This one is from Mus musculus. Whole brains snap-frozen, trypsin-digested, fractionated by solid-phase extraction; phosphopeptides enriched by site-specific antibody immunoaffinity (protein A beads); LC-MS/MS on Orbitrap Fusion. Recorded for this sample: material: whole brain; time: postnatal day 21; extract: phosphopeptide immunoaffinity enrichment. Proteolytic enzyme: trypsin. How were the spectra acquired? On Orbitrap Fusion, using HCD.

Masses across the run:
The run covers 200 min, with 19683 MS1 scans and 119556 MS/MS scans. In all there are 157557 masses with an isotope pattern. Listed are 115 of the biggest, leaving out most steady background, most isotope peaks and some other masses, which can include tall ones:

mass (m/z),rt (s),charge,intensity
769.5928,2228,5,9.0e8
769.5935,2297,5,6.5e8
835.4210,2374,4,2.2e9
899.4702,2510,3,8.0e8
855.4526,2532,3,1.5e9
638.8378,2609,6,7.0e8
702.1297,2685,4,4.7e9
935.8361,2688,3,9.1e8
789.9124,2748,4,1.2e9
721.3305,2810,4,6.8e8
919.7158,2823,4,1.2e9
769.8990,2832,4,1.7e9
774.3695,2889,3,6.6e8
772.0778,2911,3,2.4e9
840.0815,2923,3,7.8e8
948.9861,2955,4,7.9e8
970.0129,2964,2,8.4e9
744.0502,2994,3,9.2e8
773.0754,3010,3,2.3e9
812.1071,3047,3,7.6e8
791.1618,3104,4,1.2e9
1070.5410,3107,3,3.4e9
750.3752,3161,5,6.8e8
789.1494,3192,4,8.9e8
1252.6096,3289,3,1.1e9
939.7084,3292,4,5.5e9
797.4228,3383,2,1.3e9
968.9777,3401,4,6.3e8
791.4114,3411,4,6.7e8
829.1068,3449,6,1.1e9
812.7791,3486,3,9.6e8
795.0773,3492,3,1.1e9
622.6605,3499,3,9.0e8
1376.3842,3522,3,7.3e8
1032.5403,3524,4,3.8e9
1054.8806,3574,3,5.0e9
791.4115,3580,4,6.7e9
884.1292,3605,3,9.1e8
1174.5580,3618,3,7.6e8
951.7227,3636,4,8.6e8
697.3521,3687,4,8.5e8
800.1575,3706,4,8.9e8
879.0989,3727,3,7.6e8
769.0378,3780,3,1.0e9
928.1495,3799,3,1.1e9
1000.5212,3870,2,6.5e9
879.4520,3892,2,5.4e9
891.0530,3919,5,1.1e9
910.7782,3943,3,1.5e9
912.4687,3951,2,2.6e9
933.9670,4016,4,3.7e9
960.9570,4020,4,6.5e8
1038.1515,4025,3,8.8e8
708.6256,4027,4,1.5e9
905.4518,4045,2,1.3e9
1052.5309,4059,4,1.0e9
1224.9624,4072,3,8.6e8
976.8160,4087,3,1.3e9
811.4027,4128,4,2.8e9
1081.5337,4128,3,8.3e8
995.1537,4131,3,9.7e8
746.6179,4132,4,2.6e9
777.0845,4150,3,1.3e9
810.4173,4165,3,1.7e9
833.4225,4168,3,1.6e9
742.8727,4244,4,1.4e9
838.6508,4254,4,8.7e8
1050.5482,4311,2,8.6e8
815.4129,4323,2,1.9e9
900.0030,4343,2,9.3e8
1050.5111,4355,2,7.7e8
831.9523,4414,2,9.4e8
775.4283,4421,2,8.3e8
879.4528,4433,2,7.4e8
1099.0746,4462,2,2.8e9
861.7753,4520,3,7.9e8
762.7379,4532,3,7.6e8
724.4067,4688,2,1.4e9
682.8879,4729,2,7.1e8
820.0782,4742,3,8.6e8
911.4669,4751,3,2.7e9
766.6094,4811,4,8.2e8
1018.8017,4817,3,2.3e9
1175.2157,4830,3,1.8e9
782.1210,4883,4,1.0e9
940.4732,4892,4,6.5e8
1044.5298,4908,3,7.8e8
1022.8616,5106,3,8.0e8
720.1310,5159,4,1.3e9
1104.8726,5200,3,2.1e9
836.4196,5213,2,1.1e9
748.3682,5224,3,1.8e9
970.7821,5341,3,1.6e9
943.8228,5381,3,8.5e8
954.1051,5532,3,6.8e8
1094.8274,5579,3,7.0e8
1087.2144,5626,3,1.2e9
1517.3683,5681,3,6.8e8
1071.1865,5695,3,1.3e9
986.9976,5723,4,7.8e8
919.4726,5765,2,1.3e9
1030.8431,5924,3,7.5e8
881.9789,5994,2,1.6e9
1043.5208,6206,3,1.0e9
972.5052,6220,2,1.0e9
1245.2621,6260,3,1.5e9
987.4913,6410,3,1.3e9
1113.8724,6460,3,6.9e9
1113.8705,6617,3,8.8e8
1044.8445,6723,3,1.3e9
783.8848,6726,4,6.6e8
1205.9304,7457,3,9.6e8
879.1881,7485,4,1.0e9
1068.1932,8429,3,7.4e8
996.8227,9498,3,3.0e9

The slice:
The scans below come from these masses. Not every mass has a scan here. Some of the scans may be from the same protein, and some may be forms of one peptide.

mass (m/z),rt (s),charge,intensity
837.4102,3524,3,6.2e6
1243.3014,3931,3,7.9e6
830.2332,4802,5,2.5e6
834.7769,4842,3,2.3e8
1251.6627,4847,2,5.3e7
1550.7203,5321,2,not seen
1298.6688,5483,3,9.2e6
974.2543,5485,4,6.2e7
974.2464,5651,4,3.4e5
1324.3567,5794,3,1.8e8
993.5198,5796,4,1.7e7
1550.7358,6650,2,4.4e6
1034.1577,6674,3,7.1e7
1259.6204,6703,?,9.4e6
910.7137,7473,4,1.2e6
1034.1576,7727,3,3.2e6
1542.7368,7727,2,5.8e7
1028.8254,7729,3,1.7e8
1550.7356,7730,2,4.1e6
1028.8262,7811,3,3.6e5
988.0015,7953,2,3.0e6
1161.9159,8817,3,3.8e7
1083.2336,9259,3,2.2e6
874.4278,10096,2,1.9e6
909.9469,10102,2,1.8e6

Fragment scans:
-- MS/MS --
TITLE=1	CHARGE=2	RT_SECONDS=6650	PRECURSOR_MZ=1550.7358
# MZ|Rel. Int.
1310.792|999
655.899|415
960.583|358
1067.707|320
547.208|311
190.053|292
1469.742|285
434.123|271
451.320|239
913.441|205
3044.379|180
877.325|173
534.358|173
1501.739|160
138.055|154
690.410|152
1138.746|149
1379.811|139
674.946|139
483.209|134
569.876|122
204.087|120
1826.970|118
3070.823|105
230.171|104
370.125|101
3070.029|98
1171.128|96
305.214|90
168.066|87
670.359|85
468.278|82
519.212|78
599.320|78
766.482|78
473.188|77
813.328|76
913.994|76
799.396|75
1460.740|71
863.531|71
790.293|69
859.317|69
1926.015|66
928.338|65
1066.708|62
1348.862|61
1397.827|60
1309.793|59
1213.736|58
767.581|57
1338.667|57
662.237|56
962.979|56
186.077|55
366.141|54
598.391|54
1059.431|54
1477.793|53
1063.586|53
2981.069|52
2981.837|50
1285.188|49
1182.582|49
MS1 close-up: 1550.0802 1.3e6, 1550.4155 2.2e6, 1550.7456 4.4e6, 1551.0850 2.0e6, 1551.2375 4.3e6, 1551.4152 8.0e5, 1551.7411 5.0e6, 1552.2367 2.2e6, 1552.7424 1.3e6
Peptide: [+42.0106]-M[+15.9949]EDIDQSSLVSSSADS[+79.9663]PPRPPPAFK[+304.2071]
Chance of being right: 0.99
Source protein: Reticulon-4 (Rtn4, Q99P72)
Ion assignments: 1310.792 is y9, 960.583 is y6, 547.208 is b4, 190.053 is b1, 434.123 is b3, 451.320 is y1, 877.325 is b7, 1501.739 is prec-H3PO4 2+, 1379.811 is y10-H3PO4, 483.209 is b4-CH4SO, 1826.970 is y15-H3PO4, 370.125 is b3-CH4SO, 1171.128 is y20-H3PO4 2+, 305.214 is whole tag, 519.212 is a4, 766.482 is y4, 473.188 is int EDID, 813.328 is b7-CH4SO, 913.994 is y15-H3PO4 2+, 863.531 is y5, 790.293 is b6, 859.317 is b7-H2O, 1213.736 is y8, 662.237 is b5, 962.979 is y15 2+, 598.391 is y2, 1059.431 is b9-H2O, 1477.793 is y10, 1063.586 is y18-H3PO4 2+, 1285.188 is y22-H3PO4 2+

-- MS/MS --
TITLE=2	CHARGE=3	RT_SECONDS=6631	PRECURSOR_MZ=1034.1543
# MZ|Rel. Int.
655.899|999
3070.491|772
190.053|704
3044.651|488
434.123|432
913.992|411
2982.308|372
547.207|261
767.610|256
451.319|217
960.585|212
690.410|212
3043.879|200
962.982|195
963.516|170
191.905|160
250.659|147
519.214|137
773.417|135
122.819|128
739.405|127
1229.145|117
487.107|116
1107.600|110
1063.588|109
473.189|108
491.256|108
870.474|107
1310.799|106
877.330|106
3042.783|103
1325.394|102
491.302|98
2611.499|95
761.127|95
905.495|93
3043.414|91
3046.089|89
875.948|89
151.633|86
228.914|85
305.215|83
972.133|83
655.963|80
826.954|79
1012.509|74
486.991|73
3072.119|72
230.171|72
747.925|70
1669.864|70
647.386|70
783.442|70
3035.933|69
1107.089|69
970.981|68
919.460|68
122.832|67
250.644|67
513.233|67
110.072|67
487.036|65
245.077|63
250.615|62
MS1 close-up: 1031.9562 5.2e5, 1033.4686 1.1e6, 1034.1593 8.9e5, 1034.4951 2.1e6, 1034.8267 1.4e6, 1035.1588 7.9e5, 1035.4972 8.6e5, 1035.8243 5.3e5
The same neutral mass as scan 1, at another charge and at about the same time. The peaks in common include that scan's b1, b3, b4, b7, y1, y6, y9 and y15 2+.
Peptide: [+42.0106]-M[+15.9949]EDIDQSSLVSSSADS[+79.9663]PPRPPPAFK[+304.2071]
Chance of being right: 0.99
Source protein: Reticulon-4 (Rtn4, Q99P72)
Ion assignments: 655.899 is y9 2+, 190.053 is b1, 434.123 is b3, 913.992 is y15-H3PO4 2+, 547.207 is b4, 451.319 is y1, 960.585 is y6, 690.410 is y10-H3PO4 2+, 962.982 is y15 2+, 963.516 is y16-H3PO4 2+, 519.214 is a4, 739.405 is y10 2+, 1107.600 is y19-H3PO4 2+ M+1, 1063.588 is y18-H3PO4 2+, 473.189 is int EDID, 870.474 is y14-H3PO4 2+, 1310.799 is y9, 877.330 is b7, 875.948 is y13 2+, 305.215 is whole tag, 826.954 is y13-H3PO4 2+, 1012.509 is y16 2+, 747.925 is y11-H3PO4 2+, 647.386 is y9-NH3 2+, 783.442 is y12-H3PO4 2+, 1107.089 is y19-H3PO4 2+, 919.460 is y14 2+, 245.077 is int ED

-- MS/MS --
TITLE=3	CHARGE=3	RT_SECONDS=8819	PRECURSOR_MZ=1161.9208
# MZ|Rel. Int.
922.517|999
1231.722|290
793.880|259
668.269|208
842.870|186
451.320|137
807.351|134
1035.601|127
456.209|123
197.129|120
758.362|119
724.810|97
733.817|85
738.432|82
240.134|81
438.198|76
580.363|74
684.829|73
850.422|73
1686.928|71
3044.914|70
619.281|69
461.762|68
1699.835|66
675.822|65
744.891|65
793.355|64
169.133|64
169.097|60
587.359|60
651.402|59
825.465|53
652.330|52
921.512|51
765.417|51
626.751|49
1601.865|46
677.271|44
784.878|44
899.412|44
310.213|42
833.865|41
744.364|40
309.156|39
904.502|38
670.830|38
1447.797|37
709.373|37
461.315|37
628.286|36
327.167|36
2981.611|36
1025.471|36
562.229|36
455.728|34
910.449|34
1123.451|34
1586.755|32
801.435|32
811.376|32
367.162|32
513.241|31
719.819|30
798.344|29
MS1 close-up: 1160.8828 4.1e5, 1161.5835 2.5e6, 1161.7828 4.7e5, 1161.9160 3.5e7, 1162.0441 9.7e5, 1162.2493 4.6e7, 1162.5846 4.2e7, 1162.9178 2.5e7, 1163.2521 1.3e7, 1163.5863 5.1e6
Peptide: [+304.2071]-RGS[+79.9663]GS[+79.9663]VDETLFALPAASEPVIPSSAEK[+304.2071]
Chance of being right: 0.99
Source protein: Reticulon-4 (Rtn4, Q99P72)
Ion assignments: 922.517 is y6, 1231.722 is y9, 793.880 is b12-H3PO4 2+, 668.269 is b9-H2O 2+, 842.870 is b12 2+, 451.320 is y1, 807.351 is b11 2+, 1035.601 is y7, 456.209 is int PAASE, 197.129 is int PV, 758.362 is b11-H3PO4 2+, 724.810 is b10-H2O 2+, 733.817 is b10 2+, 738.432 is y4, 240.134 is int PAA, 580.363 is y2, 684.829 is b10-H3PO4 2+, 850.422 is b13-H3PO4 2+, 1686.928 is y14, 461.762 is y6 2+, 1699.835 is b13-H3PO4, 169.133 is int PV-CO, 169.097 is int PA, 587.359 is b3-H3PO4, 651.402 is y3, 825.465 is y5, 626.751 is b8 2+, 677.271 is b9 2+, 899.412 is b13 2+, 310.213 is int PVI, 833.865 is b12-H2O 2+, 904.502 is y6-H2O, 1447.797 is y11, 461.315 is b1, 628.286 is b9-H3PO4 2+, 327.167 is int PAAS, 1025.471 is b7-H3PO4, 562.229 is b7 2+, 455.728 is b6-H3PO4 2+, 910.449 is b6-H3PO4, 1123.451 is b7, 1586.755 is b12-H3PO4, 811.376 is b5-H3PO4, 513.241 is b7-H3PO4 2+, 798.344 is b11-H2O 2+

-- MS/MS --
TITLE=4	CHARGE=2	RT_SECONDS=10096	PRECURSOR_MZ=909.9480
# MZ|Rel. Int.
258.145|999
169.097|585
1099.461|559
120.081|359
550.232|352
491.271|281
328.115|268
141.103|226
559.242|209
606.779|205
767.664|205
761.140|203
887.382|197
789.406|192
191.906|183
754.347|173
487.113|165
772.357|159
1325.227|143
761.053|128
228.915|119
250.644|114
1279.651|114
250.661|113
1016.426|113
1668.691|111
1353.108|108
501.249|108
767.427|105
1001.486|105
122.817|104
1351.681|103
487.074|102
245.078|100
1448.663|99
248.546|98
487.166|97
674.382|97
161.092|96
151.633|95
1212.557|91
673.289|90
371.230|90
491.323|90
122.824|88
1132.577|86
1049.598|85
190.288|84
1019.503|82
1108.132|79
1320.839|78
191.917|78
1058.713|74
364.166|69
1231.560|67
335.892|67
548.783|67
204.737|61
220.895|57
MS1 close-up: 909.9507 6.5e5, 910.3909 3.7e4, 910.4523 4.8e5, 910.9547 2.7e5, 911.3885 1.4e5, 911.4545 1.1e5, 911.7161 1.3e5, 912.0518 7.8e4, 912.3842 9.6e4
Peptide: [+304.2071]-GS[+79.9663]GSVDETLFALPAA
Chance of being right: 0.75
Other possibilities: [+304.2071]-GSGS[+79.9663]VDETLFALPAA - 0.25
Too few site-determining ions to place the modification firmly.
Source protein: Reticulon-4 (Rtn4, Q99P72)
Ion assignments, assuming the first: 258.145 is y3, 1099.461 is b8-H2O, 120.081 is imm. F, 887.382 is b6, 789.406 is b6-H3PO4, 754.347 is b5-H2O, 772.357 is b5, 1279.651 is b10-H3PO4, 1016.426 is b7, 1448.663 is b11, 674.382 is b5-H3PO4, 161.092 is y2, 1212.557 is b9-H2O, 673.289 is b4, 371.230 is y4, 1132.577 is b9-H3PO4, 1019.503 is b8-H3PO4

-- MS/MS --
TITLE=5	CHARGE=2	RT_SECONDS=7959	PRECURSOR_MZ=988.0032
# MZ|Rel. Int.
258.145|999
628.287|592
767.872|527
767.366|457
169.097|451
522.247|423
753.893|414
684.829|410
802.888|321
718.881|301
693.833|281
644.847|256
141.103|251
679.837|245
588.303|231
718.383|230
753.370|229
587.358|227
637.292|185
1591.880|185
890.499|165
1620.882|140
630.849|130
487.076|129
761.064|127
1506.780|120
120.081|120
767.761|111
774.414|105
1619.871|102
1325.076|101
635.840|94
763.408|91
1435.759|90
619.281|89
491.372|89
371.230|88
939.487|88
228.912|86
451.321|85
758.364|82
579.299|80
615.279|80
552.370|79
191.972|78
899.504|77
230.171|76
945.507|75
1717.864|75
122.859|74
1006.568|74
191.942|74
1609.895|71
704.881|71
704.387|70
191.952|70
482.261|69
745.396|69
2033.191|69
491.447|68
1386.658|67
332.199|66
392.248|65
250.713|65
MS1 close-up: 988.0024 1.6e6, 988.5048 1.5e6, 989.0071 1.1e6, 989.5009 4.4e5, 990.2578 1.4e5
Peptide: [+304.2071]-RGSGS[+79.9663]VDETLFALPAA
Chance of being right: 0.45
Other possibilities: [+304.2071]-RGS[+79.9663]GSVDETLFALPAA - 0.25; [+304.2071]-RGSGSVDET[+79.9663]LFALPAA - 0.20
Too few site-determining ions to place the modification firmly.
Source protein: Reticulon-4 (Rtn4, Q99P72)
Ion assignments, assuming the first: 258.145 is y3, 628.287 is b9-H2O 2+, 767.872 is b11 2+ M+1, 767.366 is b11 2+, 169.097 is int PA, 753.893 is b12-H3PO4 2+, 684.829 is b10-H2O 2+, 802.888 is b12 2+, 718.881 is b11-H3PO4 2+ M+1, 693.833 is b10 2+, 644.847 is b10-H3PO4 2+, 141.103 is int PA-CO, 588.303 is b9-H3PO4 2+, 718.383 is b11-H3PO4 2+, 587.358 is b3-H2O, 637.292 is b9 2+, 1620.882 is b13-H3PO4 M+1, 1506.780 is b12-H3PO4, 120.081 is imm. F, 1619.871 is b13-H3PO4, 1435.759 is b11-H3PO4, 371.230 is y4, 758.364 is b11-H2O 2+, 945.507 is b7-H3PO4, 1717.864 is b13, 1386.658 is b10, 332.199 is int LFA

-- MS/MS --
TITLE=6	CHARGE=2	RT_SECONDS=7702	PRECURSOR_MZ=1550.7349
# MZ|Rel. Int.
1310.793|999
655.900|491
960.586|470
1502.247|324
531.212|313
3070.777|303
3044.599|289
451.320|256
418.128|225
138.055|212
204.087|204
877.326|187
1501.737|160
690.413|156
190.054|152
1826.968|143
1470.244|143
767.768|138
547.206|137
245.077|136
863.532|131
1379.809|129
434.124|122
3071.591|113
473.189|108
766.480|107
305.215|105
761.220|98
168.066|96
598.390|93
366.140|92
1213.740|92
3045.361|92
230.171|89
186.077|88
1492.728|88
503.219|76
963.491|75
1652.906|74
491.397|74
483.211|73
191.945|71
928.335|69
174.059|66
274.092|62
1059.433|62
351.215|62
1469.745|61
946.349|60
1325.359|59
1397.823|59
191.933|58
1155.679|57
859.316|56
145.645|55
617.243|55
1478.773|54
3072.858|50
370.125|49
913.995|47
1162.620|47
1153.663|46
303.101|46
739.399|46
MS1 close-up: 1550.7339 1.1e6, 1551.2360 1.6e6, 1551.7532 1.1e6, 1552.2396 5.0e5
Same precursor as scan 1, but 18 min later. Recurring here: that scan's b7, y1, y2, y4, y5, y6, y8 and y9.
Peptide: [+42.0106]-M[+15.9949]EDIDQSSLVSSSADS[+79.9663]PPRPPPAFK[+304.2071]
Chance of being right: 0.99
Source protein: Reticulon-4 (Rtn4, Q99P72)
Ion assignments: 1310.793 is y9, 960.586 is y6, 1502.247 is prec-H3PO4 2+ M+1, 451.320 is y1, 877.326 is b7, 1501.737 is prec-H3PO4 2+, 190.054 is b1, 1826.968 is y15-H3PO4, 547.206 is b4, 863.532 is y5, 1379.809 is y10-H3PO4, 434.124 is b3, 473.189 is int EDID, 766.480 is y4, 305.215 is whole tag, 598.390 is y2, 1213.740 is y8, 1652.906 is y13-H3PO4, 483.211 is b4-CH4SO, 1059.433 is b9-H2O, 351.215 is int PPR, 946.349 is b8-H2O, 859.316 is b7-H2O, 370.125 is b3-CH4SO, 913.995 is y15-H3PO4 2+

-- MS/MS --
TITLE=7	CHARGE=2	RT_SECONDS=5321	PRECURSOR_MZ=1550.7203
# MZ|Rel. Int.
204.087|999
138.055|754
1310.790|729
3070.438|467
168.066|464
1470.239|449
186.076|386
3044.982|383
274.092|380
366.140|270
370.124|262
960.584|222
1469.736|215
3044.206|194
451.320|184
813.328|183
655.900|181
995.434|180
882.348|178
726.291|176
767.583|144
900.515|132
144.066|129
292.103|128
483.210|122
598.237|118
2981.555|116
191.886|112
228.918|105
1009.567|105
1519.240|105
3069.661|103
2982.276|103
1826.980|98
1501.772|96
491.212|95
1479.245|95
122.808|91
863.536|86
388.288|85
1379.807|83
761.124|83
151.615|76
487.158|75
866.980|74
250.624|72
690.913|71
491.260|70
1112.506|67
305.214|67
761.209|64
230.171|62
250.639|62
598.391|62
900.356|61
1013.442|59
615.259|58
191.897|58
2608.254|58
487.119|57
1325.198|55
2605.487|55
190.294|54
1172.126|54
Same neutral mass as scan 2, at another charge, but 22 min earlier. Shared peaks include that scan's y1, y6 and y9.
Peptide: [+42.0106]-M[+15.9949]EDIDQSSLVSSSADS[+79.9663]PPRPPPAFK[+304.2071]
Chance of being right: 0.85
Source protein: Reticulon-4 (Rtn4, Q99P72)
Ion assignments: 1310.790 is y9, 370.124 is b3-CH4SO, 960.584 is y6, 451.320 is y1, 813.328 is b7-CH4SO, 726.291 is b6-CH4SO, 483.210 is b4-CH4SO, 598.237 is b5-CH4SO, 1826.980 is y15-H3PO4, 863.536 is y5, 1379.807 is y10-H3PO4, 1112.506 is b10-CH4SO, 305.214 is whole tag, 598.391 is y2, 900.356 is b8-CH4SO, 1013.442 is b9-CH4SO

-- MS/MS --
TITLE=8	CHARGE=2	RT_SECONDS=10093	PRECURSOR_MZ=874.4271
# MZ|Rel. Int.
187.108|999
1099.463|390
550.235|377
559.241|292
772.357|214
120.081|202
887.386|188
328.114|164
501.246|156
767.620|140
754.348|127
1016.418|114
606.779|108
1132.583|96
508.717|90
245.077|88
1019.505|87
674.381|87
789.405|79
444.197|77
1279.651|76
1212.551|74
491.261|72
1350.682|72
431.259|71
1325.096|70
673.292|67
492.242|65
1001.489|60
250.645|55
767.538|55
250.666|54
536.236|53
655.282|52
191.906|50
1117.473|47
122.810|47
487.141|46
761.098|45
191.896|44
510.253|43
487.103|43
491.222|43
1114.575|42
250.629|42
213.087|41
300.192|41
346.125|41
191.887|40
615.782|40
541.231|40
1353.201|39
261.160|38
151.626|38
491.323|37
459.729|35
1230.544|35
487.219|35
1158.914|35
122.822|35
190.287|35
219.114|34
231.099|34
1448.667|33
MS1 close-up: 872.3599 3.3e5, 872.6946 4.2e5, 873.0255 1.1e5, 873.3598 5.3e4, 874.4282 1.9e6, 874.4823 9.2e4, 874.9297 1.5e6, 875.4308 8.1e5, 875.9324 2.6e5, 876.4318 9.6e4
Peptide: [+304.2071]-GS[+79.9663]GSVDETLFALPA
Chance of being right: 0.98
Source protein: Reticulon-4 (Rtn4, Q99P72)
Ion assignments: 187.108 is y2, 1099.463 is b8-H2O, 772.357 is b5, 120.081 is imm. F, 887.386 is b6, 328.114 is int DET-H2O, 501.246 is a2, 754.348 is b5-H2O, 1016.418 is b7, 1132.583 is b9-H3PO4, 245.077 is int DE, 1019.505 is b8-H3PO4, 674.381 is b5-H3PO4, 789.405 is b6-H3PO4, 1279.651 is b10-H3PO4, 1212.551 is b9-H2O, 1350.682 is b11-H3PO4, 431.259 is b2-H3PO4, 673.292 is b4, 655.282 is b4-H2O, 1117.473 is b8, 213.087 is int ET-H2O, 300.192 is y3, 346.125 is int DET, 261.160 is int LF, 1230.544 is b9, 219.114 is int FA, 231.099 is int ET, 1448.667 is b11

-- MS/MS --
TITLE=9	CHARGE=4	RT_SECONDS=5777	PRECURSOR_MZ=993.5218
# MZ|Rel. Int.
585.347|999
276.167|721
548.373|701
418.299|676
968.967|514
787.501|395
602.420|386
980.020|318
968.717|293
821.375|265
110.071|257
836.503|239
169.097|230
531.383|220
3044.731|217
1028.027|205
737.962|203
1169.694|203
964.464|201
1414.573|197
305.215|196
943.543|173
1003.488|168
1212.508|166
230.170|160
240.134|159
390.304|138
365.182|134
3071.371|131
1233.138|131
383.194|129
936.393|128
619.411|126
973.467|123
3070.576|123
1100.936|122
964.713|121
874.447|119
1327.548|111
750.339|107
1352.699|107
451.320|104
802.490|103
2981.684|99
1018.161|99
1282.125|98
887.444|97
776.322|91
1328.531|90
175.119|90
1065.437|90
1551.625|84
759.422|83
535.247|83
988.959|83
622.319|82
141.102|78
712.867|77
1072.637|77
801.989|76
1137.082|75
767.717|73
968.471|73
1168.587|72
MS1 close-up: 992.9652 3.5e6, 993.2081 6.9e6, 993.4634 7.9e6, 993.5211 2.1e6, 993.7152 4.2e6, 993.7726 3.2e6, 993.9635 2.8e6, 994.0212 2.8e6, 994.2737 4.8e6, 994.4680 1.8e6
Peptide: [+304.2071]-LPEDDEPPARPPAPAGAS[+79.9663]PLAEPAAPPSTPAAPK[+304.2071]
Chance of being right: 0.90
Source protein: Reticulon-4 (Rtn4, Q99P72)
Ion assignments: 585.347 is y9 2+, 548.373 is y2, 418.299 is b1, 787.501 is y5, 1028.027 is b18-H3PO4 2+, 1169.694 is y9, 305.215 is whole tag, 1003.488 is b6, 240.134 is int APA, 390.304 is a1, 1233.138 is b22-H3PO4 2+, 383.194 is int PPST, 619.411 is y3, 874.447 is b5, 1352.699 is b25-H3PO4 2+, 451.320 is y1, 1282.125 is b22 2+, 759.422 is b4, 712.867 is b10 2+, 1072.637 is y8, 1168.587 is y22-NH3 2+

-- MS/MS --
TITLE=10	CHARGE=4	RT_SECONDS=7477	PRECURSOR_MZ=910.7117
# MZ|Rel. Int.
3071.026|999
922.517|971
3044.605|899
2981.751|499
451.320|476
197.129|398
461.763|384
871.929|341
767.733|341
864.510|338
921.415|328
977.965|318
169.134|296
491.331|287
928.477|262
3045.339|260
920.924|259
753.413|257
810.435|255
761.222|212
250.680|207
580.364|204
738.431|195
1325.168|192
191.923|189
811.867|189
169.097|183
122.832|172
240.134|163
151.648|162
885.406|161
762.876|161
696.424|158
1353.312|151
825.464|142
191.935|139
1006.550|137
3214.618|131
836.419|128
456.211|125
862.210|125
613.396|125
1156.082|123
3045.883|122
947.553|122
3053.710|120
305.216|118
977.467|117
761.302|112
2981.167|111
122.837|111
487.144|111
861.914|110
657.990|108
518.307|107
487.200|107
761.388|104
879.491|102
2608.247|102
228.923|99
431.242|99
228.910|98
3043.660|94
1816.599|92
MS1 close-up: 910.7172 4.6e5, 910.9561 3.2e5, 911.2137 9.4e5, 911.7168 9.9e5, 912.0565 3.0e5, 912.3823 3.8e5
Peptide: [+304.2071]-RRGS[+79.9663]GS[+79.9663]VDETLFALPAASEPVIPSSAEK[+304.2071]
Chance of being right: 0.40
Other possibilities: [+304.2071]-RRGSGS[+79.9663]VDET[+79.9663]LFALPAASEPVIPSSAEK[+304.2071] - 0.30; [+304.2071]-RRGS[+79.9663]GSVDET[+79.9663]LFALPAASEPVIPSSAEK[+304.2071] - 0.15
Too few site-determining ions to place the modification firmly.
Source protein: Reticulon-4 (Rtn4, Q99P72)
Ion assignments, assuming the first: 922.517 is y6, 451.320 is y1, 461.763 is y6 2+, 871.929 is b13-H3PO4 2+, 928.477 is b14-H3PO4 2+, 920.924 is b13 2+, 580.364 is y2, 738.431 is y4, 811.867 is b11 2+, 240.134 is int PAA, 885.406 is b12 2+, 762.876 is b11-H3PO4 2+, 825.464 is y5, 836.419 is b12-H3PO4 2+, 456.211 is int PAASE, 1156.082 is b19-H3PO4 2+, 305.216 is whole tag, 977.467 is b14 2+, 518.307 is y7 2+

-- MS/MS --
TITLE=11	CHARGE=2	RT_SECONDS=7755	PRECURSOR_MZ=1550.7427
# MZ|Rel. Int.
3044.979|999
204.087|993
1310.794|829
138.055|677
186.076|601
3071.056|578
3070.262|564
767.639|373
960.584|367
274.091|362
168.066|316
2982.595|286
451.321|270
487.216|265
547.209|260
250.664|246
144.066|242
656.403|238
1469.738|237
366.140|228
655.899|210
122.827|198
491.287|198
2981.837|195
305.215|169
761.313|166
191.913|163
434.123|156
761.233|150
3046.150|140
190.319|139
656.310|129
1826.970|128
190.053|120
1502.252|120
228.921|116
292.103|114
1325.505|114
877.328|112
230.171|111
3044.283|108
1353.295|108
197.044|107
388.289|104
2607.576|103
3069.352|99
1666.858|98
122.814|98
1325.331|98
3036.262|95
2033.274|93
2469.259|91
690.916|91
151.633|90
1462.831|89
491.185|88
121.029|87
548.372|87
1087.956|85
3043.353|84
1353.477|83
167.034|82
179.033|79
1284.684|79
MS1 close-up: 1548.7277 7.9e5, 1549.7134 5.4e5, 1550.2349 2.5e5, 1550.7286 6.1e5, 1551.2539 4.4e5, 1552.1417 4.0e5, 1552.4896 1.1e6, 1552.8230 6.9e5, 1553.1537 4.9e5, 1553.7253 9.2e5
Same precursor as scan 1, but 18 min later. The peaks in common include scan 1's b1, b3, b4, b7, y1, y6 and y9.
Peptide: [+42.0106]-M[+15.9949]EDIDQSSLVSSSADS[+79.9663]PPRPPPAFK[+304.2071]
Chance of being right: 0.80
Source protein: Reticulon-4 (Rtn4, Q99P72), if the peptide is right
Ion assignments: 1310.794 is y9, 960.584 is y6, 451.321 is y1, 547.209 is b4, 305.215 is whole tag, 434.123 is b3, 1826.970 is y15-H3PO4, 190.053 is b1, 877.328 is b7

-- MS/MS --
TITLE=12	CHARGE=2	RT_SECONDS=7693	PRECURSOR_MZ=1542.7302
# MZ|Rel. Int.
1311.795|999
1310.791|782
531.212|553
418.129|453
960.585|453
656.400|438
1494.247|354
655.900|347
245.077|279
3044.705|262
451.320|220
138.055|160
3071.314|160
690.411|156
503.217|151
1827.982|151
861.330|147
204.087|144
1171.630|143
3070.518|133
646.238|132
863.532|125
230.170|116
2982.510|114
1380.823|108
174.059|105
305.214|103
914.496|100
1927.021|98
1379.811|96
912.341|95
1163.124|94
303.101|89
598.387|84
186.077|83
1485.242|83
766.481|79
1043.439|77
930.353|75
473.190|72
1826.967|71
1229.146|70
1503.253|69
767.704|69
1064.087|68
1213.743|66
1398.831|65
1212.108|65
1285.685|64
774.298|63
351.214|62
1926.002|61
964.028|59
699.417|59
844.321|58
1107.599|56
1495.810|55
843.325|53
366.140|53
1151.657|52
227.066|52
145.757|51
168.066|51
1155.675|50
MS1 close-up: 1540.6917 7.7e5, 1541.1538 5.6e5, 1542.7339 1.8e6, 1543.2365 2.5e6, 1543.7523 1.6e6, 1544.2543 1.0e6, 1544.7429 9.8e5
Compared with scan 7, this peptide measures about 15.98 Da lighter. The peaks in common include that scan's y1, y2, y5, y6 and y9.
Peptide: [+42.0106]-MEDIDQSSLVSSSADS[+79.9663]PPRPPPAFK[+304.2071]
Chance of being right: 0.95
Source protein: Reticulon-4 (Rtn4, Q99P72)
Ion assignments: 1311.795 is y9 M+1, 1310.791 is y9, 531.212 is b4, 418.129 is b3, 960.585 is y6, 451.320 is y1, 503.217 is a4, 1827.982 is y15-H3PO4 M+1, 861.330 is b7, 646.238 is b5, 863.532 is y5, 1380.823 is y10-H3PO4 M+1, 174.059 is b1, 305.214 is whole tag, 1379.811 is y10-H3PO4, 303.101 is b2, 598.387 is y2, 766.481 is y4, 1043.439 is b9-H2O, 930.353 is b8-H2O, 473.190 is int EDID, 1826.967 is y15-H3PO4, 1213.743 is y8, 774.298 is b6, 351.214 is int PPR, 844.321 is b7-H2O M+1, 843.325 is b7-H2O

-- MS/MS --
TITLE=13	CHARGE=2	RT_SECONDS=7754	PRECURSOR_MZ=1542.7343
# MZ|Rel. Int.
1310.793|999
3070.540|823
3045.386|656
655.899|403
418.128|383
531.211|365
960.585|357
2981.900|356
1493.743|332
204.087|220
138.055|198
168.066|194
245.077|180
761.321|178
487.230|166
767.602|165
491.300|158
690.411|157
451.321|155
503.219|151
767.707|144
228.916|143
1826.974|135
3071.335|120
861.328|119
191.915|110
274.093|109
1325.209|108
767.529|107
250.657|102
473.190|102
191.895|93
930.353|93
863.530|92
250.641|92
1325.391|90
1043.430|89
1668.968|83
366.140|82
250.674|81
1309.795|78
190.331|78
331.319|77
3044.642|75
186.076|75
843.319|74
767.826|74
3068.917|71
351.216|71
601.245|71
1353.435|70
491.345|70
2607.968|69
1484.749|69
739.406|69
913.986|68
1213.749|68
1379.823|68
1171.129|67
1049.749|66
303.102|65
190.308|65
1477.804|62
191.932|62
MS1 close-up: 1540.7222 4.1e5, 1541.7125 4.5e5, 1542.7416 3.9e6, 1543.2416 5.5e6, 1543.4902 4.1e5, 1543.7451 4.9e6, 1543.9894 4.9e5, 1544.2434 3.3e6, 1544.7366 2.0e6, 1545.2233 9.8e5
The same precursor as scan 12. The peaks in common include that scan's b3, b4, b7, y1, y5, y6, y8 and y9.
Peptide: [+42.0106]-MEDIDQSSLVSSSADS[+79.9663]PPRPPPAFK[+304.2071]
Chance of being right: 0.99
Source protein: Reticulon-4 (Rtn4, Q99P72)
Ion assignments: 1310.793 is y9, 418.128 is b3, 531.211 is b4, 960.585 is y6, 1493.743 is prec-H3PO4 2+, 451.321 is y1, 503.219 is a4, 1826.974 is y15-H3PO4, 861.328 is b7, 473.190 is int EDID, 930.353 is b8-H2O, 863.530 is y5, 1043.430 is b9-H2O, 843.319 is b7-H2O, 351.216 is int PPR, 913.986 is y15-H3PO4 2+, 1213.749 is y8, 1379.823 is y10-H3PO4, 1171.129 is y20-H3PO4 2+, 303.102 is b2, 1477.804 is y10

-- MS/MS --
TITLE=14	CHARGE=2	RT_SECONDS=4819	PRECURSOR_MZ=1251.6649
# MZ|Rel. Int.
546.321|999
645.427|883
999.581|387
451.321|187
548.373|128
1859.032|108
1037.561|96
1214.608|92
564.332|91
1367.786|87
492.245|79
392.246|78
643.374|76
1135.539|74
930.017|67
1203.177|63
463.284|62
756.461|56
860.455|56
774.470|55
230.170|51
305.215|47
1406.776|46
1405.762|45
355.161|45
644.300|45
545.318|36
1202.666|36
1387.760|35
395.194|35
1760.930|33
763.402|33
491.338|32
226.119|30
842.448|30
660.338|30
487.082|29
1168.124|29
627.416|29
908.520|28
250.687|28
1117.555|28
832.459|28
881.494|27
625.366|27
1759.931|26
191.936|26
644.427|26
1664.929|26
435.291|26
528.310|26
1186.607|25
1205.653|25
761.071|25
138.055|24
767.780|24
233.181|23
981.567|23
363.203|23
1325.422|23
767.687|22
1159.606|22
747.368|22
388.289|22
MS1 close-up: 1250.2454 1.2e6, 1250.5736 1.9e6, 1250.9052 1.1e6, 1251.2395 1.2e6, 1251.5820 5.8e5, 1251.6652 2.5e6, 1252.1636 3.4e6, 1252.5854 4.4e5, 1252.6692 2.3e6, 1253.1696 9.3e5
Peptide: [+304.2071]-SAT[+79.9663]PPPAEPASLPQEPPK[+304.2071]
Chance of being right: 0.99
Source protein: Ras GTPase-activating protein-binding protein 2 (G3bp2, Q3U931)
Ion assignments: 546.321 is b3-H3PO4, 645.427 is y3, 999.581 is y6, 451.321 is y1, 548.373 is y2, 1859.032 is y15, 1037.561 is b8-H3PO4, 1367.786 is y10, 492.245 is int PPPAE, 392.246 is b1, 643.374 is b4-H3PO4, 1135.539 is b8, 930.017 is y15 2+, 1203.177 is prec-H3PO4 2+ M+1, 463.284 is b2, 756.461 is y4-H2O, 774.470 is y4, 305.215 is whole tag, 1406.776 is b12-H3PO4 M+1, 1405.762 is b12-H3PO4, 355.161 is int PQE, 644.300 is b3, 1202.666 is prec-H3PO4 2+, 395.194 is int PPAE, 1760.930 is b15-H3PO4 M+1, 226.119 is int PQ, 627.416 is y3-H2O, 908.520 is b7-H3PO4, 881.494 is y14 2+, 1759.931 is b15-H3PO4, 1664.929 is y13, 435.291 is a2, 1205.653 is b10-H3PO4, 981.567 is y6-H2O, 363.203 is int PPPA

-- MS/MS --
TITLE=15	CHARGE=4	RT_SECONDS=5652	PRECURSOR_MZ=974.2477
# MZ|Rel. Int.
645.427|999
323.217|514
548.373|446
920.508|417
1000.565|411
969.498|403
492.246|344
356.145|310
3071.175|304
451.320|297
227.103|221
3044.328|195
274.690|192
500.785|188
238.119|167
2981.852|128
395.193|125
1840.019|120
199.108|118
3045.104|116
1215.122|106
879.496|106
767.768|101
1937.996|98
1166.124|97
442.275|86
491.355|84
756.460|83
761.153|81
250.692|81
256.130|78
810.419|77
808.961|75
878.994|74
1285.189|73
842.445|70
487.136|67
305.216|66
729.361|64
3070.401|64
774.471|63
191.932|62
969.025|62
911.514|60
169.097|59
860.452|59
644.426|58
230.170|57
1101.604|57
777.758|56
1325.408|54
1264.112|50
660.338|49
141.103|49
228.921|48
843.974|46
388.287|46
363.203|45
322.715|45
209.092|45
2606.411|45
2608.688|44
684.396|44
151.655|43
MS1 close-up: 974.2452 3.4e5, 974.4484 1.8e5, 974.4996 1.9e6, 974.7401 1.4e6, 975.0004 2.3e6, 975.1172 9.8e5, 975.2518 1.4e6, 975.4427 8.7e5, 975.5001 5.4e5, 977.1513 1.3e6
Relative to scan 14, this peptide measures about 1391.65 Da heavier. The peaks in common include that scan's y1, y2, y3 and y4.
Peptide: [+304.2071]-HLEELEEK[+304.2071]S[+79.9663]AT[+79.9663]PPPAEPASLPQEPPK[+304.2071]
Chance of being right: 0.90
Source protein: Ras GTPase-activating protein-binding protein 2 (G3bp2, Q3U931)
Ion assignments: 645.427 is y3, 323.217 is y3 2+, 548.373 is y2, 969.498 is b11-H3PO4 2+, 492.246 is int PPPAE, 451.320 is y1, 274.690 is y2 2+, 238.119 is int PAS-H2O, 395.193 is int PPAE, 1215.122 is b16-H3PO4 2+, 879.496 is b10-H3PO4 2+ M+1, 1937.996 is b11-H3PO4, 442.275 is b1, 756.460 is y4-H2O, 256.130 is int PAS, 808.961 is b8 2+, 878.994 is b10-H3PO4 2+, 305.216 is whole tag, 774.471 is y4, 1264.112 is b16 2+, 363.203 is int PPPA, 684.396 is b3

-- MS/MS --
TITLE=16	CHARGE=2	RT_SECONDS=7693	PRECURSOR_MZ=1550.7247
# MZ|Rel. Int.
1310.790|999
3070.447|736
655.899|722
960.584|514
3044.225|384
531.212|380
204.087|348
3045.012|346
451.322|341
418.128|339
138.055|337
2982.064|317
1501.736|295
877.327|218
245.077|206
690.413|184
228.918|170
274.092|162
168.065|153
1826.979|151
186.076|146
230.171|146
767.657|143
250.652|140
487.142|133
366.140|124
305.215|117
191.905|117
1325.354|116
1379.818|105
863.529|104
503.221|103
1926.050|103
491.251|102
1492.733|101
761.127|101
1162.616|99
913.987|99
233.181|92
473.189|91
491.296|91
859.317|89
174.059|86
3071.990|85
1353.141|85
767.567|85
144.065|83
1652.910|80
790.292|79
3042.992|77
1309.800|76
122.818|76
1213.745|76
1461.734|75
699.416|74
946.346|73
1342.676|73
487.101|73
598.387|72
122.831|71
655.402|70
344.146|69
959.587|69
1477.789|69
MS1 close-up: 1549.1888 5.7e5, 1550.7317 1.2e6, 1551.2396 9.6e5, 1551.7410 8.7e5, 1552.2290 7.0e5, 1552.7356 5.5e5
Same neutral mass as scan 2, in a different charge state, but 18 min later. The peaks in common include scan 2's b7, y1, y6 and y9.
Peptide: [+42.0106]-M[+15.9949]EDIDQSSLVSSSADS[+79.9663]PPRPPPAFK[+304.2071]
Chance of being right: 0.99
Source protein: Reticulon-4 (Rtn4, Q99P72)
Ion assignments: 1310.790 is y9, 960.584 is y6, 451.322 is y1, 1501.736 is prec-H3PO4 2+, 877.327 is b7, 1826.979 is y15-H3PO4, 305.215 is whole tag, 1379.818 is y10-H3PO4, 863.529 is y5, 1926.050 is y16-H3PO4, 913.987 is y15-H3PO4 2+, 473.189 is int EDID, 859.317 is b7-H2O, 1652.910 is y13-H3PO4, 790.292 is b6, 1213.745 is y8, 946.346 is b8-H2O, 598.387 is y2, 344.146 is int DID, 1477.789 is y10

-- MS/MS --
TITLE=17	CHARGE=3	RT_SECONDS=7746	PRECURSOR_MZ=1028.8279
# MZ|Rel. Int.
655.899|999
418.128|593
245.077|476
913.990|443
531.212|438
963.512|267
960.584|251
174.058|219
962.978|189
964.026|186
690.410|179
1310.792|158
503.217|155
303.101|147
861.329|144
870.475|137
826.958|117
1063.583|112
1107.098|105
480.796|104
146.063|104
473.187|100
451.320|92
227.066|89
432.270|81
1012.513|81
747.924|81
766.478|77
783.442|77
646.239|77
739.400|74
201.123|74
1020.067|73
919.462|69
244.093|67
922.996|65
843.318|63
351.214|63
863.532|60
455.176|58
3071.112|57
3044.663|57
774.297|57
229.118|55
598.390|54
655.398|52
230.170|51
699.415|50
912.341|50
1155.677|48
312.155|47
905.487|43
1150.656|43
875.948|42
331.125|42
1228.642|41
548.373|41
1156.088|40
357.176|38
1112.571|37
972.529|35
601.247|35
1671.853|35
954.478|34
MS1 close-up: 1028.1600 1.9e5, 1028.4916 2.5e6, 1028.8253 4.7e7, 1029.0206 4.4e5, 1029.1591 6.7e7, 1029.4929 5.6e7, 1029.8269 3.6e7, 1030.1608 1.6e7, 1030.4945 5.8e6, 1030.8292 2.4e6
The same neutral mass as scan 13, at another charge and at about the same time. The peaks in common include that scan's b2, b3, b4, b7, y1, y5, y6 and y9.
Peptide: [+42.0106]-MEDIDQSSLVSSSADS[+79.9663]PPRPPPAFK[+304.2071]
Chance of being right: 0.99
Source protein: Reticulon-4 (Rtn4, Q99P72)
Ion assignments: 655.899 is y9 2+, 418.128 is b3, 245.077 is int ED, 913.990 is y15-H3PO4 2+, 531.212 is b4, 960.584 is y6, 174.058 is b1, 962.978 is y15 2+, 690.410 is y10-H3PO4 2+, 1310.792 is y9, 503.217 is a4, 303.101 is b2, 861.329 is b7, 870.475 is y14-H3PO4 2+, 826.958 is y13-H3PO4 2+, 1063.583 is y18-H3PO4 2+, 1107.098 is y19-H3PO4 2+, 480.796 is y6 2+, 146.063 is a1, 473.187 is int EDID, 451.320 is y1, 227.066 is int ED-H2O, 432.270 is y5 2+, 1012.513 is y16 2+, 747.924 is y11-H3PO4 2+, 766.478 is y4, 783.442 is y12-H3PO4 2+, 646.239 is b5, 739.400 is y10 2+, 201.123 is int SL, 1020.067 is y17-H3PO4 2+, 919.462 is y14 2+, 244.093 is int DQ, 843.318 is b7-H2O, 351.214 is int PPR, 863.532 is y5, 774.297 is b6, 229.118 is int DI, 598.390 is y2, 875.948 is y13 2+, 331.125 is int DQS, 1228.642 is y21-H3PO4 2+, 1156.088 is y19 2+, 357.176 is int IDQ, 1112.571 is y18 2+

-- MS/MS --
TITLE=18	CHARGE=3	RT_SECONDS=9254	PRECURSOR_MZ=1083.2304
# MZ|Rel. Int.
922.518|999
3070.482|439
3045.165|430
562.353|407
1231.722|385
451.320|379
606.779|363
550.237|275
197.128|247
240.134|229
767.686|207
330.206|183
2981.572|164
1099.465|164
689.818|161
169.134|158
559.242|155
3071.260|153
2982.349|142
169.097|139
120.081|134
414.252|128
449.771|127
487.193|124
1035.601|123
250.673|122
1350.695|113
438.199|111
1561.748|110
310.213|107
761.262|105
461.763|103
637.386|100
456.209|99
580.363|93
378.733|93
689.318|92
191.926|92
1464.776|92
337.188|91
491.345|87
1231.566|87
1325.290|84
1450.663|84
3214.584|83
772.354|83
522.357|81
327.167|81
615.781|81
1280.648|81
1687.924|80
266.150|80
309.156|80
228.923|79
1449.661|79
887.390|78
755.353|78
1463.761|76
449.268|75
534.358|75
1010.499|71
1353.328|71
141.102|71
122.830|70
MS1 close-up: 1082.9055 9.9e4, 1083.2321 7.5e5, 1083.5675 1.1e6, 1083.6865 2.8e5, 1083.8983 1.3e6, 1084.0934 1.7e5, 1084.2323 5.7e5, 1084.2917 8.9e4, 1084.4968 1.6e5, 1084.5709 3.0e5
Against scan 3, this peptide measures about 236.07 Da lighter. The peaks in common include that scan's y1, y2, y6, y6 2+, y7 and y9. Shifted by that mass: scan 3's b7 to 887.390 (b6 here).
Peptide: [+304.2071]-GSGS[+79.9663]VDETLFALPAASEPVIPSSAEK[+304.2071]
Chance of being right: 0.85
Source protein: Reticulon-4 (Rtn4, Q99P72)
Ion assignments: 922.518 is y6, 562.353 is y2-H2O, 1231.722 is y9, 451.320 is y1, 240.134 is int PAA, 1099.465 is b8-H2O, 120.081 is imm. F, 1035.601 is y7, 1350.695 is b11-H3PO4, 1561.748 is b12, 310.213 is int PVI, 461.763 is y6 2+, 456.209 is int PAASE, 580.363 is y2, 1464.776 is b12-H3PO4 M+1, 772.354 is b5, 327.167 is int PAAS, 887.390 is b6, 1463.761 is b12-H3PO4, 449.268 is b2

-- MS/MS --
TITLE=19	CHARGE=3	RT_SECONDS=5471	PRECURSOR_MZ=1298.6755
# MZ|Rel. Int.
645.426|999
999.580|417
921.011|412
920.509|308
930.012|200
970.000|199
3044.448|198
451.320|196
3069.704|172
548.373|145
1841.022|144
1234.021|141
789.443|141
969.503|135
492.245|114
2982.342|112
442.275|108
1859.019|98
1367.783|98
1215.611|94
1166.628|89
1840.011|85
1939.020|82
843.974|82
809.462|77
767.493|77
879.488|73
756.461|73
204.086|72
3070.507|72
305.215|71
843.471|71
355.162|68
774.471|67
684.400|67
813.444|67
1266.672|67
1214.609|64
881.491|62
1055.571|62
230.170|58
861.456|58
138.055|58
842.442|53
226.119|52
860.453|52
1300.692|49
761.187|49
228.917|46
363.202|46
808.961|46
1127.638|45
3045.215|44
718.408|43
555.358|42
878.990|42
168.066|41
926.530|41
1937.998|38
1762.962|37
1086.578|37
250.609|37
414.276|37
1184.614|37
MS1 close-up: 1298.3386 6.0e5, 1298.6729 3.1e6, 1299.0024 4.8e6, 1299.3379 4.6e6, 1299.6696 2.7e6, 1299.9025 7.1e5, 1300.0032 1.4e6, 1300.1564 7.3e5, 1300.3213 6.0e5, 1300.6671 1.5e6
Same neutral mass as scan 15, at another charge, but 3 min earlier. The peaks in common include scan 15's b1, b3, b8 2+, y1, y2, y3 and y4.
Peptide: [+304.2071]-HLEELEEK[+304.2071]S[+79.9663]AT[+79.9663]PPPAEPASLPQEPPK[+304.2071]
Chance of being right: 0.99
Source protein: Ras GTPase-activating protein-binding protein 2 (G3bp2, Q3U931)
Ion assignments: 645.426 is y3, 999.580 is y6, 921.011 is y15-H2O 2+, 930.012 is y15 2+, 970.000 is b11-H3PO4 2+ M+1, 451.320 is y1, 548.373 is y2, 1841.022 is y15-H2O, 969.503 is b11-H3PO4 2+, 492.245 is int PPPAE, 442.275 is b1, 1859.019 is y15, 1367.783 is y10, 843.974 is b9-H3PO4 2+ M+1, 809.462 is b8 2+ M+1, 879.488 is b10-H3PO4 2+ M+1, 756.461 is y4-H2O, 305.215 is whole tag, 843.471 is b9-H3PO4 2+, 355.162 is int PQE, 774.471 is y4, 684.400 is b3, 813.444 is b4, 881.491 is y14 2+, 1055.571 is b6, 226.119 is int PQ, 363.202 is int PPPA, 808.961 is b8 2+, 555.358 is b2, 878.990 is b10-H3PO4 2+, 926.530 is b5, 1937.998 is b11-H3PO4, 414.276 is a1, 1184.614 is b7

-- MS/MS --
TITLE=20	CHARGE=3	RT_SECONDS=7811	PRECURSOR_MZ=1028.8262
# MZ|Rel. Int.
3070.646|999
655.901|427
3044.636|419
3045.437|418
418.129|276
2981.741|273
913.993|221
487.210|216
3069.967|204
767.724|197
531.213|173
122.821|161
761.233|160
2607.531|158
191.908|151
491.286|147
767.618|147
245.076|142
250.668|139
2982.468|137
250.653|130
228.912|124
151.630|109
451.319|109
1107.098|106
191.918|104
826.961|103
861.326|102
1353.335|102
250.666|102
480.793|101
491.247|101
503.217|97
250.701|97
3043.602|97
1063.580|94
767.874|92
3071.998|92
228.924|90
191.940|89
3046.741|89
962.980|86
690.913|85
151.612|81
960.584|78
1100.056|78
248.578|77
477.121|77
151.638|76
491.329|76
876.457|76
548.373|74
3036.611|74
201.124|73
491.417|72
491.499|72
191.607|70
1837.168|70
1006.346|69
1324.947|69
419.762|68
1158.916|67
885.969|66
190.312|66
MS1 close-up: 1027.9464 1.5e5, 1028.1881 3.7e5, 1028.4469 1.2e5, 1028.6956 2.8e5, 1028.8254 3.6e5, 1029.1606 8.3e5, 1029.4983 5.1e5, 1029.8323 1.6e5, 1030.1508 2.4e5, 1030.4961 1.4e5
The same neutral mass as scan 13, in a different charge state. Recurring here: that scan's b3, b4, b7, y1 and y6.
Peptide: [+42.0106]-MEDIDQSSLVSSSADS[+79.9663]PPRPPPAFK[+304.2071]
Chance of being right: 0.60
Other possibilities: [+42.0106]-MEDIDQSSLVSSS[+79.9663]ADSPPRPPPAFK[+304.2071] - 0.25
Too few site-determining ions to place the modification firmly.
Source protein: Reticulon-4 (Rtn4, Q99P72)
Ion assignments, assuming the first: 655.901 is y9 2+, 418.129 is b3, 913.993 is y15-H3PO4 2+, 531.213 is b4, 451.319 is y1, 1107.098 is y19-H3PO4 2+, 826.961 is y13-H3PO4 2+, 861.326 is b7, 480.793 is y6 2+, 503.217 is a4, 1063.580 is y18-H3PO4 2+, 962.980 is y15 2+, 960.584 is y6

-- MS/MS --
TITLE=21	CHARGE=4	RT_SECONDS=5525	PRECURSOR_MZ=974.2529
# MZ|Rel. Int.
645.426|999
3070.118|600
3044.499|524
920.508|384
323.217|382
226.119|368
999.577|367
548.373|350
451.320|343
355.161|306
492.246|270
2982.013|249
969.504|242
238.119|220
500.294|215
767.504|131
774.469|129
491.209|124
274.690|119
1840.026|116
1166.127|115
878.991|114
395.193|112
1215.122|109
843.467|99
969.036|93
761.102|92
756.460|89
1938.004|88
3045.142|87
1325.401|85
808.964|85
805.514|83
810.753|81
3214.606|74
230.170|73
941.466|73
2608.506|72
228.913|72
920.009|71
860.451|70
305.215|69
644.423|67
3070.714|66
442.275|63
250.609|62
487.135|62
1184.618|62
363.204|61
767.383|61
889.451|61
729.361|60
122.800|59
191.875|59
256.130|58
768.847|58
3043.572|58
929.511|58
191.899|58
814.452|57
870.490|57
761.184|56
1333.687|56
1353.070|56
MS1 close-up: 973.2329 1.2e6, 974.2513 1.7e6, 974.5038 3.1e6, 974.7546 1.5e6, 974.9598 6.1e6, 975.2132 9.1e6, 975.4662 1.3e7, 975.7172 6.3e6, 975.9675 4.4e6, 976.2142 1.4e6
The same precursor as scan 15, but 2 min earlier. Recurring here: that scan's b1, b8 2+, y1, y2, y2 2+, y3, y3 2+ and y4.
Peptide: [+304.2071]-HLEELEEK[+304.2071]S[+79.9663]AT[+79.9663]PPPAEPASLPQEPPK[+304.2071]
Chance of being right: 0.85
Source protein: Ras GTPase-activating protein-binding protein 2 (G3bp2, Q3U931)
Ion assignments: 645.426 is y3, 323.217 is y3 2+, 999.577 is y6, 548.373 is y2, 451.320 is y1, 355.161 is int PQE, 492.246 is int PPPAE, 969.504 is b11-H3PO4 2+, 238.119 is int PAS-H2O, 500.294 is y6 2+, 774.469 is y4, 274.690 is y2 2+, 878.991 is b10-H3PO4 2+, 395.193 is int PPAE, 1215.122 is b16-H3PO4 2+, 843.467 is b9-H3PO4 2+, 756.460 is y4-H2O, 1938.004 is b11-H3PO4, 808.964 is b8 2+, 305.215 is whole tag, 442.275 is b1, 1184.618 is b7, 363.204 is int PPPA, 256.130 is int PAS

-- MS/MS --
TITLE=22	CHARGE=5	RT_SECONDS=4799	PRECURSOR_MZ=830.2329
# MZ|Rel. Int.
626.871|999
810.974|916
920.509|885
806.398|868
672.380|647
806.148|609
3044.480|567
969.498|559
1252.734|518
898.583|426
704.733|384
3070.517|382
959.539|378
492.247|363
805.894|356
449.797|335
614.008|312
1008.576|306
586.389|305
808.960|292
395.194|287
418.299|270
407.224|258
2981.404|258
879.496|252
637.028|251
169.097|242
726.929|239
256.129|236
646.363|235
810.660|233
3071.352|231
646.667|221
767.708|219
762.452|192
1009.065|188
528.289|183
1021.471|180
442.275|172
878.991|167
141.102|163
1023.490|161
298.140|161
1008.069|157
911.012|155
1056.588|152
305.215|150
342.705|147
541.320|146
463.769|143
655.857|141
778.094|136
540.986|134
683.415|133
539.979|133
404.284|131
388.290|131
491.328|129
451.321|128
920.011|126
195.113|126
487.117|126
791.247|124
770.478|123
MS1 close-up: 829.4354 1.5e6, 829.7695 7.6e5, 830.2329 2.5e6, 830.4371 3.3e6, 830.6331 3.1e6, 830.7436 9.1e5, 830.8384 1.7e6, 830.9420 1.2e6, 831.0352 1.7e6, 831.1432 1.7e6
Against scan 19, the neutral mass is about 253.12 Da heavier. Recurring here: that scan's b1 and b8 2+. Moved by the same mass, divided by the ion's charge: that scan's y14 2+ to 1008.069 (y16 2+ here), y15 2+ to 1056.588 (y17 2+ here).
Peptide: [+304.2071]-HLEELEEK[+304.2071]S[+79.9663]AT[+79.9663]PPPAEPASLPQEPPK[+304.2071]PR
Chance of being right: 0.99
Source protein: Ras GTPase-activating protein-binding protein 2 (G3bp2, Q3U931)
Ion assignments: 626.871 is y8 2+, 810.974 is y12 2+, 672.380 is y16 3+, 969.498 is b11-H3PO4 2+, 1252.734 is y8, 898.583 is y5, 704.733 is y17 3+, 959.539 is y15 2+, 492.247 is int PPPAE, 449.797 is y5 2+, 1008.576 is y16 2+ M+1, 808.960 is b8 2+, 395.194 is int PPAE, 407.224 is b4 2+, 879.496 is b10-H3PO4 2+ M+1, 169.097 is int PA, 726.929 is y10 2+, 256.129 is int PAS, 762.452 is y11 2+, 528.289 is b6 2+, 442.275 is b1, 878.991 is b10-H3PO4 2+, 141.102 is int PA-CO, 298.140 is int PAE, 1008.069 is y16 2+, 911.012 is y14 2+, 1056.588 is y17 2+, 305.215 is whole tag, 342.705 is b3 2+, 541.320 is y12 3+ M+1, 463.769 is b5 2+, 540.986 is y12 3+, 683.415 is y9 2+, 195.113 is int PP

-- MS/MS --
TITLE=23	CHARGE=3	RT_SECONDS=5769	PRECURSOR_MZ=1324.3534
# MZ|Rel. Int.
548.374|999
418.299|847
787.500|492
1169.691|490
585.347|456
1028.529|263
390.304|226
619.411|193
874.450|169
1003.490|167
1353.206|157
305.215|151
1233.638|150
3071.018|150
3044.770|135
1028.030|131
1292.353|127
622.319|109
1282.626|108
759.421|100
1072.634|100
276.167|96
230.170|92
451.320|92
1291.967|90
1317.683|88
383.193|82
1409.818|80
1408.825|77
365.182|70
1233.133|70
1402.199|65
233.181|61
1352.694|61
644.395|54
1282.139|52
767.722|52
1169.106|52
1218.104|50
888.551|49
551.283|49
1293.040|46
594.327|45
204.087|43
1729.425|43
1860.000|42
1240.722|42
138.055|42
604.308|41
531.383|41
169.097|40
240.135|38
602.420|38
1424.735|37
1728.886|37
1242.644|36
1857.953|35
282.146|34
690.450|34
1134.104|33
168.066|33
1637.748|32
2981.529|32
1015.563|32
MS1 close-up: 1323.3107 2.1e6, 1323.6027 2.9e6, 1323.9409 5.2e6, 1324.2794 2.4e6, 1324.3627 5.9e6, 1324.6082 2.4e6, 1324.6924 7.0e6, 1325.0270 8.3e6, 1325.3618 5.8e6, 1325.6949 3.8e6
Same neutral mass as scan 9, at another charge and at about the same time. Shared peaks include that scan's b6, y1, y2, y3, y5, y8, y9 and y9 2+.
Peptide: [+304.2071]-LPEDDEPPARPPAPAGAS[+79.9663]PLAEPAAPPSTPAAPK[+304.2071]
Chance of being right: 0.99
Source protein: Reticulon-4 (Rtn4, Q99P72)
Ion assignments: 548.374 is y2, 418.299 is b1, 787.500 is y5, 1169.691 is y9, 585.347 is y9 2+, 1028.529 is b18-H3PO4 2+ M+1, 390.304 is a1, 619.411 is y3, 874.450 is b5, 1003.490 is b6, 1353.206 is b25-H3PO4 2+ M+1, 305.215 is whole tag, 1233.638 is b22-H3PO4 2+ M+1, 1028.030 is b18-H3PO4 2+, 759.421 is b4, 1072.634 is y8, 451.320 is y1, 383.193 is int PPST, 1409.818 is y12 M+1, 1408.825 is y12, 1233.133 is b22-H3PO4 2+, 1352.694 is b25-H3PO4 2+, 644.395 is b3, 888.551 is y6, 551.283 is int PPSTPA, 1240.722 is y10, 169.097 is int PA, 240.135 is int APA, 1424.735 is b10, 1857.953 is b15, 282.146 is int PPS, 690.450 is y4

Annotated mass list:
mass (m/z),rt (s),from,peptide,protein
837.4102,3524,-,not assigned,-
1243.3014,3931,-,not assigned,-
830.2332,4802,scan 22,[+304.2071]-HLEELEEK[+304.2071]S[+79.9663]AT[+79.9663]PPPAEPASLPQEPPK[+304.2071]PR,G3bp2
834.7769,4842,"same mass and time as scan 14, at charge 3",[+304.2071]-SAT[+79.9663]PPPAEPASLPQEPPK[+304.2071],G3bp2
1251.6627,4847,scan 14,[+304.2071]-SAT[+79.9663]PPPAEPASLPQEPPK[+304.2071],G3bp2
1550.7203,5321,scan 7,[+42.0106]-M[+15.9949]EDIDQSSLVSSSADS[+79.9663]PPRPPPAFK[+304.2071],Rtn4
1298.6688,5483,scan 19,[+304.2071]-HLEELEEK[+304.2071]S[+79.9663]AT[+79.9663]PPPAEPASLPQEPPK[+304.2071],G3bp2
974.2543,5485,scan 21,[+304.2071]-HLEELEEK[+304.2071]S[+79.9663]AT[+79.9663]PPPAEPASLPQEPPK[+304.2071],G3bp2
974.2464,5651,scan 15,[+304.2071]-HLEELEEK[+304.2071]S[+79.9663]AT[+79.9663]PPPAEPASLPQEPPK[+304.2071],G3bp2
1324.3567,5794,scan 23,[+304.2071]-LPEDDEPPARPPAPAGAS[+79.9663]PLAEPAAPPSTPAAPK[+304.2071],Rtn4
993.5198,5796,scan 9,[+304.2071]-LPEDDEPPARPPAPAGAS[+79.9663]PLAEPAAPPSTPAAPK[+304.2071],Rtn4
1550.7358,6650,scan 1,[+42.0106]-M[+15.9949]EDIDQSSLVSSSADS[+79.9663]PPRPPPAFK[+304.2071],Rtn4
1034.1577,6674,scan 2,[+42.0106]-M[+15.9949]EDIDQSSLVSSSADS[+79.9663]PPRPPPAFK[+304.2071],Rtn4
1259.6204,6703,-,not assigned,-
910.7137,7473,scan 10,[+304.2071]-RRGS[+79.9663]GS[+79.9663]VDETLFALPAASEPVIPSSAEK[+304.2071] (site uncertain),Rtn4
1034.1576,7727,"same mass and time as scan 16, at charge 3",[+42.0106]-M[+15.9949]EDIDQSSLVSSSADS[+79.9663]PPRPPPAFK[+304.2071],Rtn4
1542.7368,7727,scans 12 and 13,[+42.0106]-MEDIDQSSLVSSSADS[+79.9663]PPRPPPAFK[+304.2071],Rtn4
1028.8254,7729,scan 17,[+42.0106]-MEDIDQSSLVSSSADS[+79.9663]PPRPPPAFK[+304.2071],Rtn4
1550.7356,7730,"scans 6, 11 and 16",[+42.0106]-M[+15.9949]EDIDQSSLVSSSADS[+79.9663]PPRPPPAFK[+304.2071],Rtn4
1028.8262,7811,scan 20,[+42.0106]-MEDIDQSSLVSSSADS[+79.9663]PPRPPPAFK[+304.2071] (site uncertain),Rtn4
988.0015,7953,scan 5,[+304.2071]-RGSGS[+79.9663]VDETLFALPAA (site uncertain),Rtn4
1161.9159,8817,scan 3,[+304.2071]-RGS[+79.9663]GS[+79.9663]VDETLFALPAASEPVIPSSAEK[+304.2071],Rtn4
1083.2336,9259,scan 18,[+304.2071]-GSGS[+79.9663]VDETLFALPAASEPVIPSSAEK[+304.2071],Rtn4
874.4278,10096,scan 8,[+304.2071]-GS[+79.9663]GSVDETLFALPA,Rtn4
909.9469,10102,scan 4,[+304.2071]-GS[+79.9663]GSVDETLFALPAA (site uncertain),Rtn4

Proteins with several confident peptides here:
- Scans 1, 2, 3, 4, 5, 6, 7, 8, 9, 10, 12, 13, 16, 17, 18, 20 and 23: 8 peptides of Reticulon-4 (Rtn4, Q99P72). These scans cover residues 1-25 and 128-189 of its 1162 residues. Scan 11 may belong here too.
- Scans 14, 15, 19, 21 and 22: 3 peptides of Ras GTPase-activating protein-binding protein 2 (G3bp2, Q3U931). These scans cover residues 217-244 of its 448 residues.